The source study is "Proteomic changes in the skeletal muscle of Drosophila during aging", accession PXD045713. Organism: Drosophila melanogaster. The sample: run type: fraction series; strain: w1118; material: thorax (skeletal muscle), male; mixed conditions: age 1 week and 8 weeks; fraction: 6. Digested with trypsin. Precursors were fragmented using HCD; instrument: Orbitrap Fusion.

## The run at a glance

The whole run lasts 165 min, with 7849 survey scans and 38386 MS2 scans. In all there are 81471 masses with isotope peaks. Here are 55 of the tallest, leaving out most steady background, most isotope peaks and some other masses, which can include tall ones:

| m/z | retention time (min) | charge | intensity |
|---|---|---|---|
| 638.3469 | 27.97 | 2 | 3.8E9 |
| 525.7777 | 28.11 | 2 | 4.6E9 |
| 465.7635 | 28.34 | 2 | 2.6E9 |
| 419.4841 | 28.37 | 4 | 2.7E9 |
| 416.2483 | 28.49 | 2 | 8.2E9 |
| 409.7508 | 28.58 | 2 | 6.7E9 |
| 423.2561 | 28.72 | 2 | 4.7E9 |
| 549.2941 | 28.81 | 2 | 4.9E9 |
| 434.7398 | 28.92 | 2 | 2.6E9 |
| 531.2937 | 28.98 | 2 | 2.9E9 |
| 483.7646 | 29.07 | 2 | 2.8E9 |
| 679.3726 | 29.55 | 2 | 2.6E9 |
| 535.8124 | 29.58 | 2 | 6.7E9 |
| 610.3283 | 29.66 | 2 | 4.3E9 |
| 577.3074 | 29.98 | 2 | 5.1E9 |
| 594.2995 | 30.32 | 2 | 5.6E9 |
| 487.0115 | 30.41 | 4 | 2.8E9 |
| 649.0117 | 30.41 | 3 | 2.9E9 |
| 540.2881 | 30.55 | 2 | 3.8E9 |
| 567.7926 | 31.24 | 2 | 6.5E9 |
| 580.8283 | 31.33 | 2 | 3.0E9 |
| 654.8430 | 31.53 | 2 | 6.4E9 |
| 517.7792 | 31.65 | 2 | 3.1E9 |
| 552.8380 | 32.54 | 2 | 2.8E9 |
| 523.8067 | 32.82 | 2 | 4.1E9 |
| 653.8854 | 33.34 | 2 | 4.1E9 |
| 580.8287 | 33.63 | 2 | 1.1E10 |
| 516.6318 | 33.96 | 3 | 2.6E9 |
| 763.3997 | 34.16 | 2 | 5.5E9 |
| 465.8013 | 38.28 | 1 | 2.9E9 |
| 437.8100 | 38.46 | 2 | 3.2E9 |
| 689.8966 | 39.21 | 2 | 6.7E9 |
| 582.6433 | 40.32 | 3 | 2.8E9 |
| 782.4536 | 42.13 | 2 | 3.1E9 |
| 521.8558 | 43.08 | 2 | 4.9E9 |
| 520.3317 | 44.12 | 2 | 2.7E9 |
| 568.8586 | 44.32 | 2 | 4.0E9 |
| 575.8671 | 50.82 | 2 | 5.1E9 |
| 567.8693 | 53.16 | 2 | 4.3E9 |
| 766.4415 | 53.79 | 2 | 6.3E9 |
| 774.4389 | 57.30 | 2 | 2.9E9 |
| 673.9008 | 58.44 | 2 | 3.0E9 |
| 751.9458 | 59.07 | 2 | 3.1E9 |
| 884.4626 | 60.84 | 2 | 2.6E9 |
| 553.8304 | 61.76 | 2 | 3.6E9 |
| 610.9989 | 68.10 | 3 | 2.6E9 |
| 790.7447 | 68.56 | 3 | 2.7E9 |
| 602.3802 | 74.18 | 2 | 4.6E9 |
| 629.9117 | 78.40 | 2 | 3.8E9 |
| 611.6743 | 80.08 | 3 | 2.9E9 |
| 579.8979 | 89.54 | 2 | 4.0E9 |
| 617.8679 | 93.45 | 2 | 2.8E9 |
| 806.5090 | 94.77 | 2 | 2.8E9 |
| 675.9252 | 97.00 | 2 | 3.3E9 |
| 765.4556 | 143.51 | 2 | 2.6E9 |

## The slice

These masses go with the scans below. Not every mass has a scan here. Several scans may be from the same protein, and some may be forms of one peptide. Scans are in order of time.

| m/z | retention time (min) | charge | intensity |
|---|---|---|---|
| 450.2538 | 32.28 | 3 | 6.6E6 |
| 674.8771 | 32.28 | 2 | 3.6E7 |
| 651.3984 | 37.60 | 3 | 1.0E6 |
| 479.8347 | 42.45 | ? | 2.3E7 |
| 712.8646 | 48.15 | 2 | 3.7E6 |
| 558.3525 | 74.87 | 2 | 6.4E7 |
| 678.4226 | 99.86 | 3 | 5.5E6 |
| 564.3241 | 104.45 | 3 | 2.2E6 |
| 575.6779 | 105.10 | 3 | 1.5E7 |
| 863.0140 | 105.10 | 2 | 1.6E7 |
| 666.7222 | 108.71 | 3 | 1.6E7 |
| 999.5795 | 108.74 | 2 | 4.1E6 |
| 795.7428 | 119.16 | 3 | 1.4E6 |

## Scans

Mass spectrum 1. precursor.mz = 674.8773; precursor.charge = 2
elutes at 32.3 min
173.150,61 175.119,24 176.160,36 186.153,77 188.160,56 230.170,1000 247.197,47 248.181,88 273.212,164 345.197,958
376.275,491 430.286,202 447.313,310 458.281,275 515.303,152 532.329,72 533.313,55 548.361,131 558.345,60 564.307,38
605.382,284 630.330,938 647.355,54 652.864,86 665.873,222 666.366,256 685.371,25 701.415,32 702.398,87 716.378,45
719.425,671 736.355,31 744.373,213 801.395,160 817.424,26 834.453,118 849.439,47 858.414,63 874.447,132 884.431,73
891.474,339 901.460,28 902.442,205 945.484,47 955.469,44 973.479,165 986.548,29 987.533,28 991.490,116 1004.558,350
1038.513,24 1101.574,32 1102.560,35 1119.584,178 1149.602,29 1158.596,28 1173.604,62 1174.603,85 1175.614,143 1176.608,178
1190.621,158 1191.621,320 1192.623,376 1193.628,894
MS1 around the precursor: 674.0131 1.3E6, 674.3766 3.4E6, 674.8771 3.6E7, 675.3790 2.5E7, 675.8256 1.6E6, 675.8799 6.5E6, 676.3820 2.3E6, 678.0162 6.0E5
Annotation: 376.275 (y1 +K[TMT6plex]), 447.313 (y2 +A), 548.361 (y3 +T), 605.382 (y4 +G), 719.425 (y5 +N), 834.453 (y6 +D), 891.474 (y7 +G), 1004.558 (y8 +L), 345.197 (b1 +[TMT6plex]-D), 458.281 (b2 +L), 515.303 (b3 +G), 630.330 (b4 +D), 744.373 (b5 +N), 801.395 (b6 +G), 902.442 (b7 +T), 973.479 (b8 +A), 701.415 (y5-H2O), 702.398 (y5-NH3), 817.424 (y6-NH3), 874.447 (y7-NH3), 986.548 (y8-H2O), 987.533 (y8-NH3), 884.431 (b7-H2O), 955.469 (b8-H2O), 430.286 (a2), 716.378 (a5), 945.484 (a8), 665.873 (parent-H2O^2+), 666.366 (parent-NH3^2+), 230.170 (tag ion)
Top candidate: [TMT6plex]-DLGDNGTAK[TMT6plex] [0.99]
From: GH07286p (Dmel\CG13850, Q9VD14)

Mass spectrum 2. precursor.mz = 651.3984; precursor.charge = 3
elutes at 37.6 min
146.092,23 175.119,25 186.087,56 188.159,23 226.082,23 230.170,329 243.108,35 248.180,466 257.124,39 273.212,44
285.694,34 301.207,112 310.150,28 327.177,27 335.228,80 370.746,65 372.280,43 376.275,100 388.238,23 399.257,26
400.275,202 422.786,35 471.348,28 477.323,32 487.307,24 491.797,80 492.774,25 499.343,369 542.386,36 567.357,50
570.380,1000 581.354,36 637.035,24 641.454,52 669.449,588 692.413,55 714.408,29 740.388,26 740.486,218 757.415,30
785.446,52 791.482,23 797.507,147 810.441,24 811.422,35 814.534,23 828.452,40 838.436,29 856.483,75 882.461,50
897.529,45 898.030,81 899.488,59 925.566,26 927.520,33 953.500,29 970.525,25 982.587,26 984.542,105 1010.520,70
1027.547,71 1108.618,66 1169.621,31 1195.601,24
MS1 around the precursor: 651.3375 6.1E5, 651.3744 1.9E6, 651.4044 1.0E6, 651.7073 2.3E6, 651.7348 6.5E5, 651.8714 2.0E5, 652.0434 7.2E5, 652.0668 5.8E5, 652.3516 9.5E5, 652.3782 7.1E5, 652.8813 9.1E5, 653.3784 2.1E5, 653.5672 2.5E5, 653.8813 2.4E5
Annotation: 376.275 (y1 +K[TMT6plex]), 477.323 (y2 +T), 692.413 (y4 +NT), 791.482 (y5 +V), 1108.618 (y8 +PGY), 388.238 (b2 +[TMT6plex]-GT), 487.307 (b3 +V), 422.786 (b4^2+ +K[TMT6plex]), 581.354 (b7^2+ +PGY), 230.170 (tag ion)
Top candidate: [TMT6plex]-GTVK[TMT6plex]PGYVNTTK[TMT6plex] [0.90]
From: Ubiquinone biosynthesis O-methyltransferase, mitochondrial (Coq3, Q9VIF3)

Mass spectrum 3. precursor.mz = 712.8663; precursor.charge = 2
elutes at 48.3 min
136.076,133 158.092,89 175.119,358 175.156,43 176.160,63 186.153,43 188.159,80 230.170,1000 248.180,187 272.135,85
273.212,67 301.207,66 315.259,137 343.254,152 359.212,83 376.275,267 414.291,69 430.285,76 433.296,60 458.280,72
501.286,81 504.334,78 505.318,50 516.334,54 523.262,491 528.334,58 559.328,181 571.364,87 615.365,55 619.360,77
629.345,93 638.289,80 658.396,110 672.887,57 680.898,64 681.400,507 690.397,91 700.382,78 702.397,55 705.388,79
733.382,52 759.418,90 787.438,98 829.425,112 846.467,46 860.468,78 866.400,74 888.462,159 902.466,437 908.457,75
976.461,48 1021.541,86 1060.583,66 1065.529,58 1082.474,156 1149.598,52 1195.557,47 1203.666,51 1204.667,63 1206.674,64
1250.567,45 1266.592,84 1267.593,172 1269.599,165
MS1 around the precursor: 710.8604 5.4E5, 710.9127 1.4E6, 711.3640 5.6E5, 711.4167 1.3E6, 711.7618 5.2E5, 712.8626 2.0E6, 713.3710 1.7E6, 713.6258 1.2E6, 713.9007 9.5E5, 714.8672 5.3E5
Annotation: 175.119 (y1 +R), 523.262 (y4 +YAN), 638.289 (y5 +D), 866.400 (y7 +VE), 1082.474 (y9 +SE), 343.254 (b1 +[TMT6plex]-L), 430.285 (b2 +S), 559.328 (b3 +E), 658.396 (b4 +V), 787.438 (b5 +E), 902.466 (b6 +D), 1065.529 (b7 +Y), 158.092 (y1-NH3), 272.135 (y2-NH3), 315.259 (a1), 136.076 (imm(Y)), 230.170 (tag ion)
Top candidate: [TMT6plex]-LSEVEDYANR [0.99]
From: Gamma-soluble NSF attachment protein (gammaSnap2, Q9VH25)

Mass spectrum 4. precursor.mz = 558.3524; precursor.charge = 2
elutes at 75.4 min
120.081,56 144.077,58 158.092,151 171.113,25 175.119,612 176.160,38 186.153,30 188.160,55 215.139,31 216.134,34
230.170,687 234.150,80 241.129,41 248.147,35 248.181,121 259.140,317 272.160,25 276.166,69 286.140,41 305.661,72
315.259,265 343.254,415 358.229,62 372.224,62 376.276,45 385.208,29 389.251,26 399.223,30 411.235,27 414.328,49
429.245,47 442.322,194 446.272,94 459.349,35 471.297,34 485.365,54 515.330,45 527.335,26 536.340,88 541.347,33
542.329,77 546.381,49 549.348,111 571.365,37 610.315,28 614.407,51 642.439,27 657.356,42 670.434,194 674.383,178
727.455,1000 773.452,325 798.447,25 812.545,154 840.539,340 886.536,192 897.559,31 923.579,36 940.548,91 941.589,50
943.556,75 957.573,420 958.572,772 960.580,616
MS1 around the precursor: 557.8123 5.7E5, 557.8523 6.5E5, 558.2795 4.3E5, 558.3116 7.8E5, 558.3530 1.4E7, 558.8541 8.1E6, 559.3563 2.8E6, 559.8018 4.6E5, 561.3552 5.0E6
Annotation: 175.119 (y1 +R), 276.166 (y2 +T), 389.251 (y3 +L), 446.272 (y4 +G), 674.383 (y6 +DL), 773.452 (y7 +V), 343.254 (b1 +[TMT6plex]-L), 442.322 (b2 +V), 670.434 (b4 +DL), 727.455 (b5 +G), 840.539 (b6 +L), 941.589 (b7 +T), 158.092 (y1-NH3), 259.140 (y2-NH3), 372.224 (y3-NH3), 429.245 (y4-NH3), 541.347 (y5-H2O), 542.329 (y5-NH3), 657.356 (y6-NH3), 923.579 (b7-H2O), 315.259 (a1), 414.328 (a2), 642.439 (a4), 812.545 (a6), 549.348 (parent-H2O^2+), 171.113 (int(LG)), 215.139 (int(LT)), 272.160 (int(GLT)), 286.140 (int(DLG)), 385.208 (int(VDLG)), 399.223 (int(DLGL)), 230.170 (tag ion)
Top candidate: [TMT6plex]-LVDLGLTR [0.99]
From: LD24696p (Ar4, Q7JVH6)

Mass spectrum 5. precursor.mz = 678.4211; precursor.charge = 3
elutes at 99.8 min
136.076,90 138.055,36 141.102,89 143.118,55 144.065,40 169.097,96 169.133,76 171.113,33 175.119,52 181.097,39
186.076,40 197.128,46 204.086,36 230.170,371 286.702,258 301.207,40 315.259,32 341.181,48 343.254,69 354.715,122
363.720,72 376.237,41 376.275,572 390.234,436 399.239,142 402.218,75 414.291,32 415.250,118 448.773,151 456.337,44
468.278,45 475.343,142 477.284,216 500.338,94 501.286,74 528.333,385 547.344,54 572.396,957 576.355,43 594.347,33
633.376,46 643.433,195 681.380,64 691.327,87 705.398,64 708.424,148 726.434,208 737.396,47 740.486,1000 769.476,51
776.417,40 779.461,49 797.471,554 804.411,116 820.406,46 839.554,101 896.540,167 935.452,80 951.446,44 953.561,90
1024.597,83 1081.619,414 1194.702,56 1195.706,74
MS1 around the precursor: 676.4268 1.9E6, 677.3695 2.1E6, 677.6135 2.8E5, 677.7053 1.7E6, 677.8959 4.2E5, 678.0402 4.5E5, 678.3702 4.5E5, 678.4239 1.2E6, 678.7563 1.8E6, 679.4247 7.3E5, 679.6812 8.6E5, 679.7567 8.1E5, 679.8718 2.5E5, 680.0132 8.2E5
Annotation: 376.275 (y1 +K[TMT6plex]), 475.343 (y2 +V), 572.396 (y3 +P), 286.702 (y3^2+), 643.433 (y4 +A), 740.486 (y5 +P), 839.554 (y6 +V), 301.207 (b1 +[TMT6plex]-A), 415.250 (b2 +N), 528.333 (b3 +L), 726.434 (b5 +PT), 797.471 (b6 +A), 896.540 (b7 +V), 953.561 (b8 +G), 1024.597 (b9 +A), 1081.619 (b10 +G), 1194.702 (b11 +I), 708.424 (b5-H2O), 779.461 (b6-H2O), 500.338 (a3), 769.476 (a6), 141.102 (int(PA-CO)), 143.118 (int(AV-CO)), 169.097 (int(PA)), 169.133 (int(VP-CO)), 171.113 (int(AV)), 197.128 (int(VP)), 230.170 (tag ion), 1195.706 (b11 iso1)
Top candidate: [TMT6plex]-ANLPTAVGAGIVPAPVK[TMT6plex] [0.99]
From: LD18126p (EG:171D11.2, Q8SWW9)

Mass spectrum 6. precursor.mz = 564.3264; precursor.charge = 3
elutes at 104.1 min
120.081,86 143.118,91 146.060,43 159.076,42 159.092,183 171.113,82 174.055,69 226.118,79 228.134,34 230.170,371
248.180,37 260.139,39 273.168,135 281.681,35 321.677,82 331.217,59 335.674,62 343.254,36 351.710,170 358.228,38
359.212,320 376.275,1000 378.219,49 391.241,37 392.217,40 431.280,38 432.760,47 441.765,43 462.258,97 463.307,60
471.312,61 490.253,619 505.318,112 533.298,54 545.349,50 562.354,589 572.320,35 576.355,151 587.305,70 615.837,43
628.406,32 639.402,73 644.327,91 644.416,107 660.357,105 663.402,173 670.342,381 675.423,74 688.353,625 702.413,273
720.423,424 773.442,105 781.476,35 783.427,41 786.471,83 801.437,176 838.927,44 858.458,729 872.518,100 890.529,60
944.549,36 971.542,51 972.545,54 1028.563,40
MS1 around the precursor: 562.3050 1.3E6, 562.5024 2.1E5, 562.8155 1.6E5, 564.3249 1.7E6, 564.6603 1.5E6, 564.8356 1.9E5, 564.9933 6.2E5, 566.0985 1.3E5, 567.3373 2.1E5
Annotation: 376.275 (y1 +K[TMT6plex]), 562.354 (y2 +W), 281.681 (y2^2+), 663.402 (y3 +T), 720.423 (y4 +G), 890.529 (y6 +GL), 359.212 (b1 +[TMT6plex]-E), 490.253 (b2 +M), 587.305 (b3 +P), 688.353 (b4 +T), 801.437 (b5 +L), 858.458 (b6 +G), 971.542 (b7 +L), 1028.563 (b8 +G), 273.168 (y2-NH3^2+), 702.413 (y4-H2O), 351.710 (y4-H2O^2+), 872.518 (y6-H2O), 670.342 (b4-H2O), 783.427 (b5-H2O), 331.217 (a1), 462.258 (a2), 660.357 (a4), 773.442 (a5), 143.118 (int(LG-CO)), 159.076 (int(GT)), 171.113 (int(LG)), 228.134 (int(GLG)), 159.092 (imm(W)), 230.170 (tag ion), 972.545 (b7 iso1)
Top candidate: [TMT6plex]-EMPTLGLGTWK[TMT6plex] [0.99]
From: LD24696p (Ar4, Q7JVH6)

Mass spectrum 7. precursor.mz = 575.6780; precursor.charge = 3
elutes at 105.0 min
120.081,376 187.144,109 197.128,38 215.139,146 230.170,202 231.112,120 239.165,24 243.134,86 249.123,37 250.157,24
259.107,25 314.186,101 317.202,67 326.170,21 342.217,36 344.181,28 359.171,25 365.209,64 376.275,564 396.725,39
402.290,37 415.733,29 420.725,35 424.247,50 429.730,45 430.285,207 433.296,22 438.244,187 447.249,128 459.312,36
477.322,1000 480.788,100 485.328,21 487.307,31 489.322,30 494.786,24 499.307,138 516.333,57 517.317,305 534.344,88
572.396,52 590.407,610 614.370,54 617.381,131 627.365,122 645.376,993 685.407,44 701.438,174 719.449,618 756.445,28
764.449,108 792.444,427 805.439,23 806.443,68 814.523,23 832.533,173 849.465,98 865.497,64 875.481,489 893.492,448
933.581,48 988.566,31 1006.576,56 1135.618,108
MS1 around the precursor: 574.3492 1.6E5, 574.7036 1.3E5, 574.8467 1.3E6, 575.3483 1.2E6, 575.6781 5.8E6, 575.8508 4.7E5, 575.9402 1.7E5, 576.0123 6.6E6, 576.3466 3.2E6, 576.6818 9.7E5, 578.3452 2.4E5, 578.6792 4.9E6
Annotation: 376.275 (y1 +K[TMT6plex]), 477.322 (y2 +T), 239.165 (y2^2+), 590.407 (y3 +L), 719.449 (y4 +E), 832.533 (y5 +I), 933.581 (y6 +T), 317.202 (b1 +[TMT6plex]-S), 430.285 (b2 +L), 517.317 (b3 +S), 645.376 (b4 +Q), 792.444 (b5 +F), 893.492 (b6 +T), 1006.576 (b7 +I), 1135.618 (b8 +E), 459.312 (y2-H2O), 572.396 (y3-H2O), 701.438 (y4-H2O), 814.523 (y5-H2O), 499.307 (b3-H2O), 627.365 (b4-H2O), 875.481 (b6-H2O), 988.566 (b7-H2O), 402.290 (a2), 489.322 (a3), 617.381 (a4), 764.449 (a5), 865.497 (a6), 187.144 (int(TI-CO)), 197.128 (int(TI-H2O)), 215.139 (int(TI)), 231.112 (int(FT-H2O)), 243.134 (int(IE)), 249.123 (int(FT)), 326.170 (int(TIE-H2O)), 344.181 (int(TIE)), 120.081 (imm(F)), 230.170 (tag ion)
Top candidate: [TMT6plex]-SLSQFTIELTK[TMT6plex] [0.99]
From: GH28833p (CG2640, Q9VI66)

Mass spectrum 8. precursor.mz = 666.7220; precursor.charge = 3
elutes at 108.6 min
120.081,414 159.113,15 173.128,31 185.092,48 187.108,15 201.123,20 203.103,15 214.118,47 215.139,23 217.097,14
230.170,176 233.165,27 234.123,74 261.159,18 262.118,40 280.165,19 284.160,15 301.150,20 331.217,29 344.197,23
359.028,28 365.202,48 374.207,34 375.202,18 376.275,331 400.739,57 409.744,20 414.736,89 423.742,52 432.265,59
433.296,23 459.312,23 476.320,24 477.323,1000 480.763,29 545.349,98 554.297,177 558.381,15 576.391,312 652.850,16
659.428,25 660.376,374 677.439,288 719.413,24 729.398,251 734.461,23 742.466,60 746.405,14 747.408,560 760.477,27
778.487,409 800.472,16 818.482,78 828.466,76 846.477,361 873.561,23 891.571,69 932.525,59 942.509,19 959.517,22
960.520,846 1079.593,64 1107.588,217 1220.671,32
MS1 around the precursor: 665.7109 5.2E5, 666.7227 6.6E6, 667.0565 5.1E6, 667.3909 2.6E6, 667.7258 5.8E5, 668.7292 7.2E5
Annotation: 376.275 (y1 +K[TMT6plex]), 477.323 (y2 +T), 576.391 (y3 +V), 677.439 (y4 +T), 778.487 (y5 +T), 891.571 (y6 +L), 331.217 (b1 +[TMT6plex]-T), 432.265 (b2 +T), 545.349 (b3 +L), 660.376 (b4 +D), 747.408 (b5 +S), 846.477 (b6 +V), 960.520 (b7 +N), 1107.588 (b8 +F), 1220.671 (b9 +L), 459.312 (y2-H2O), 558.381 (y3-H2O), 659.428 (y4-H2O), 760.477 (y5-H2O), 873.561 (y6-H2O), 729.398 (b5-H2O), 828.466 (b6-H2O), 942.509 (b7-H2O), 719.413 (a5), 818.482 (a6), 932.525 (a7), 1079.593 (a8), 159.113 (int(SV-CO)), 173.128 (int(TV-CO)), 185.092 (int(TT-H2O)), 187.108 (int(SV)), 201.123 (int(TV)), 203.103 (int(TT)), 214.118 (int(VN)), 215.139 (int(TL)), 233.165 (int(FL-CO)), 234.123 (int(NF-CO)), 261.159 (int(FL)), 262.118 (int(NF)), 301.150 (int(SVN)), 375.202 (int(NFL)), 120.081 (imm(F)), 230.170 (tag ion)
Top candidate: [TMT6plex]-TTLDSVNFLTTVTK[TMT6plex] [0.99]
From: LD21067p (PAPLA1, Q9VLS7)

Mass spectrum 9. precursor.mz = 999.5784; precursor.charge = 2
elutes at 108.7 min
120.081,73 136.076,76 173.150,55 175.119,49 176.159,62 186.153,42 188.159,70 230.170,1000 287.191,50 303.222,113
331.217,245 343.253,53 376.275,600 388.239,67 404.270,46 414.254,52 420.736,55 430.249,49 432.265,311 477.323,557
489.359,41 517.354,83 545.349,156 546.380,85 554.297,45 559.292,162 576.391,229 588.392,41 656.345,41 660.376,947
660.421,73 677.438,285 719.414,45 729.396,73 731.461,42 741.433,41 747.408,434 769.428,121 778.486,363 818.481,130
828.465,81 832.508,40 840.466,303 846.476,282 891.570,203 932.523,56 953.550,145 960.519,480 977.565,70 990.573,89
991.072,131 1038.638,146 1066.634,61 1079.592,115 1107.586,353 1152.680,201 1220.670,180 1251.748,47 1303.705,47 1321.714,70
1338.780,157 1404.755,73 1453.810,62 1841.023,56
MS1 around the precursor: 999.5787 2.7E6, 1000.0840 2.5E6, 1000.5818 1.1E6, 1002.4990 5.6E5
Same neutral mass as scan 8, in a different charge state and at about the same time. The peaks in common include scan 8's b8, b9, y1, y2, y3, y4, y5 and y6.
Annotation: 376.275 (y1 +K[TMT6plex]), 477.323 (y2 +T), 576.391 (y3 +V), 677.438 (y4 +T), 778.486 (y5 +T), 891.570 (y6 +L), 1038.638 (y7 +F), 1152.680 (y8 +N), 1251.748 (y9 +V), 1338.780 (y10 +S), 1453.810 (y11 +D), 331.217 (b1 +[TMT6plex]-T), 432.265 (b2 +T), 545.349 (b3 +L), 660.376 (b4 +D), 747.408 (b5 +S), 846.476 (b6 +V), 960.519 (b7 +N), 1107.586 (b8 +F), 1220.670 (b9 +L), 1321.714 (b10 +T), 414.254 (b2-H2O), 729.396 (b5-H2O), 828.465 (b6-H2O), 1303.705 (b10-H2O), 1404.755 (b11-H2O), 303.222 (a1), 404.270 (a2), 517.354 (a3), 719.414 (a5), 818.481 (a6), 932.523 (a7), 1079.592 (a8), 990.573 (parent-H2O^2+), 991.072 (parent-NH3^2+), 120.081 (imm(F)), 230.170 (tag ion)
Top candidate: [TMT6plex]-TTLDSVNFLTTVTK[TMT6plex] [0.99]
From: LD21067p (PAPLA1, Q9VLS7)

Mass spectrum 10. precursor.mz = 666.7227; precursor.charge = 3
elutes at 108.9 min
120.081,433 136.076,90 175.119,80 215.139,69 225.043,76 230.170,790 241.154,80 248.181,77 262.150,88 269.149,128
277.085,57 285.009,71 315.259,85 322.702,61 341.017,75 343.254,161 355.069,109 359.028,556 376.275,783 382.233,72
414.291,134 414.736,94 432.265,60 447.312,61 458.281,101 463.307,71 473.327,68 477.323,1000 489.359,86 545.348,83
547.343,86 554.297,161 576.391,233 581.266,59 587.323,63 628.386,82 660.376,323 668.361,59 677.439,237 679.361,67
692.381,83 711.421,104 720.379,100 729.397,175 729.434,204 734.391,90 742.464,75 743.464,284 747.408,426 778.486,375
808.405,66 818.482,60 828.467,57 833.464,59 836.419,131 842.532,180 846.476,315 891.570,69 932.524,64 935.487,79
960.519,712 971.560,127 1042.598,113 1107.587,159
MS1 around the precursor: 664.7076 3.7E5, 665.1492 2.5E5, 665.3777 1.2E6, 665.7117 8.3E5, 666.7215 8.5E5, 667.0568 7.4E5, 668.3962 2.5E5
The same precursor as scan 8 and at about the same time. Shared peaks include that scan's b7, b8, y1, y2, y3, y4, y5 and y6.
Annotation: 376.275 (y1 +K[TMT6plex]), 477.323 (y2 +T), 576.391 (y3 +V), 677.439 (y4 +T), 778.486 (y5 +T), 891.570 (y6 +L), 432.265 (b2 +[TMT6plex]-TT), 545.348 (b3 +L), 660.376 (b4 +D), 747.408 (b5 +S), 846.476 (b6 +V), 960.519 (b7 +N), 1107.587 (b8 +F), 729.397 (b5-H2O), 828.467 (b6-H2O), 818.482 (a6), 932.524 (a7), 215.139 (int(TL)), 120.081 (imm(F)), 230.170 (tag ion)
Top candidate: [TMT6plex]-TTLDSVNFLTTVTK[TMT6plex] [0.99]
From: LD21067p (PAPLA1, Q9VLS7)

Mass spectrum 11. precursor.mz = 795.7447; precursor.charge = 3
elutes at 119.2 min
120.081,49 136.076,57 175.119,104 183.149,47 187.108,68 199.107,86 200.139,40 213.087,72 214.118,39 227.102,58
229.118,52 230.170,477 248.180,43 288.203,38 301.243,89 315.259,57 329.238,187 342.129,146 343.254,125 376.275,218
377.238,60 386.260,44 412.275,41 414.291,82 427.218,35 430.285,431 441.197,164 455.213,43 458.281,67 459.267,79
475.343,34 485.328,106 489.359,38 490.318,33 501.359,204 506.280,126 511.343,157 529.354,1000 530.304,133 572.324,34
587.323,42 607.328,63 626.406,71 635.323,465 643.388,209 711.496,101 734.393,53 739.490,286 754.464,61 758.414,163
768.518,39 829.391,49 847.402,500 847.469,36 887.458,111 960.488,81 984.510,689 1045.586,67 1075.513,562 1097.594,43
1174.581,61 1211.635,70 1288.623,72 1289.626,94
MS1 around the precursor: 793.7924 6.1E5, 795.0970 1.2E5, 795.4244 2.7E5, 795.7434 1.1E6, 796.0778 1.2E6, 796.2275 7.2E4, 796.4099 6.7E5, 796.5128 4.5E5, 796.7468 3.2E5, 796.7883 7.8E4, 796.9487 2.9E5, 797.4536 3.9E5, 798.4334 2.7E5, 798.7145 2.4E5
Annotation: 175.119 (y1 +R), 288.203 (y2 +L), 459.267 (y4 +GN), 530.304 (y5 +A), 643.388 (y6 +I), 758.414 (y7 +D), 887.458 (y8 +E), 984.510 (y9 +P), 1097.594 (y10 +L), 1211.635 (y11 +N), 377.238 (b1 +[TMT6plex]-F), 506.280 (b2 +E), 635.323 (b3 +E), 847.402 (b5 +PD), 960.488 (b6 +L), 1075.513 (b7 +D), 1174.581 (b8 +V), 1288.623 (b9 +N), 829.391 (b5-H2O), 607.328 (a3), 199.107 (int(EP-CO)), 213.087 (int(PD)), 214.118 (int(VN)), 227.102 (int(EP)), 229.118 (int(DL)), 342.129 (int(EPD)), 441.197 (int(PDLD)), 455.213 (int(EPDL)), 120.081 (imm(F)), 230.170 (tag ion), 1289.626 (b9 iso1)
Top candidate: [TMT6plex]-FEEPDLDVNLPEDIAGNLR [0.99]
From: Ribosome biogenesis protein NOP53 (CG1785, Q9W3C2)

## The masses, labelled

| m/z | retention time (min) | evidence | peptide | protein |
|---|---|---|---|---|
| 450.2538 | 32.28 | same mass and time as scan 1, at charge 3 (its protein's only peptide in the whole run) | [TMT6plex]-DLGDNGTAK[TMT6plex] | GH07286p (Q9VD14) (rests on one peptide) |
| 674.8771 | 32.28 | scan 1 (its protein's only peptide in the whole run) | [TMT6plex]-DLGDNGTAK[TMT6plex] | GH07286p (Q9VD14) (rests on one peptide) |
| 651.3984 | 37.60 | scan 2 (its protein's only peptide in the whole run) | [TMT6plex]-GTVK[TMT6plex]PGYVNTTK[TMT6plex] | Coq3 (rests on one peptide) |
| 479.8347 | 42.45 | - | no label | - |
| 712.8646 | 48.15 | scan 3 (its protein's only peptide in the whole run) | [TMT6plex]-LSEVEDYANR | gammaSnap2 (rests on one peptide) |
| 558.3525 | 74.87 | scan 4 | [TMT6plex]-LVDLGLTR | Ar4 |
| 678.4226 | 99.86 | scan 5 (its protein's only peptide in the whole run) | [TMT6plex]-ANLPTAVGAGIVPAPVK[TMT6plex] | EG:171D11.2 (rests on one peptide) |
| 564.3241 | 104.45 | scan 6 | [TMT6plex]-EMPTLGLGTWK[TMT6plex] | Ar4 |
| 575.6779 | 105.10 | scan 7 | [TMT6plex]-SLSQFTIELTK[TMT6plex] | GH28833p (Q9VI66) |
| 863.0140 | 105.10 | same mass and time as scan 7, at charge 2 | [TMT6plex]-SLSQFTIELTK[TMT6plex] | GH28833p (Q9VI66) |
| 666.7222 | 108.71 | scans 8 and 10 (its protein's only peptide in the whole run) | [TMT6plex]-TTLDSVNFLTTVTK[TMT6plex] | PAPLA1 (rests on one peptide) |
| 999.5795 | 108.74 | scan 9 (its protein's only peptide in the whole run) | [TMT6plex]-TTLDSVNFLTTVTK[TMT6plex] | PAPLA1 (rests on one peptide) |
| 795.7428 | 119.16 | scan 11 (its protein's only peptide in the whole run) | [TMT6plex]-FEEPDLDVNLPEDIAGNLR | CG1785 (rests on one peptide) |

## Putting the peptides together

- Scans 4 and 6: 2 peptides of LD24696p (Ar4, Q7JVH6). These scans cover residues 15-25 and 148-155 of its 311 residues.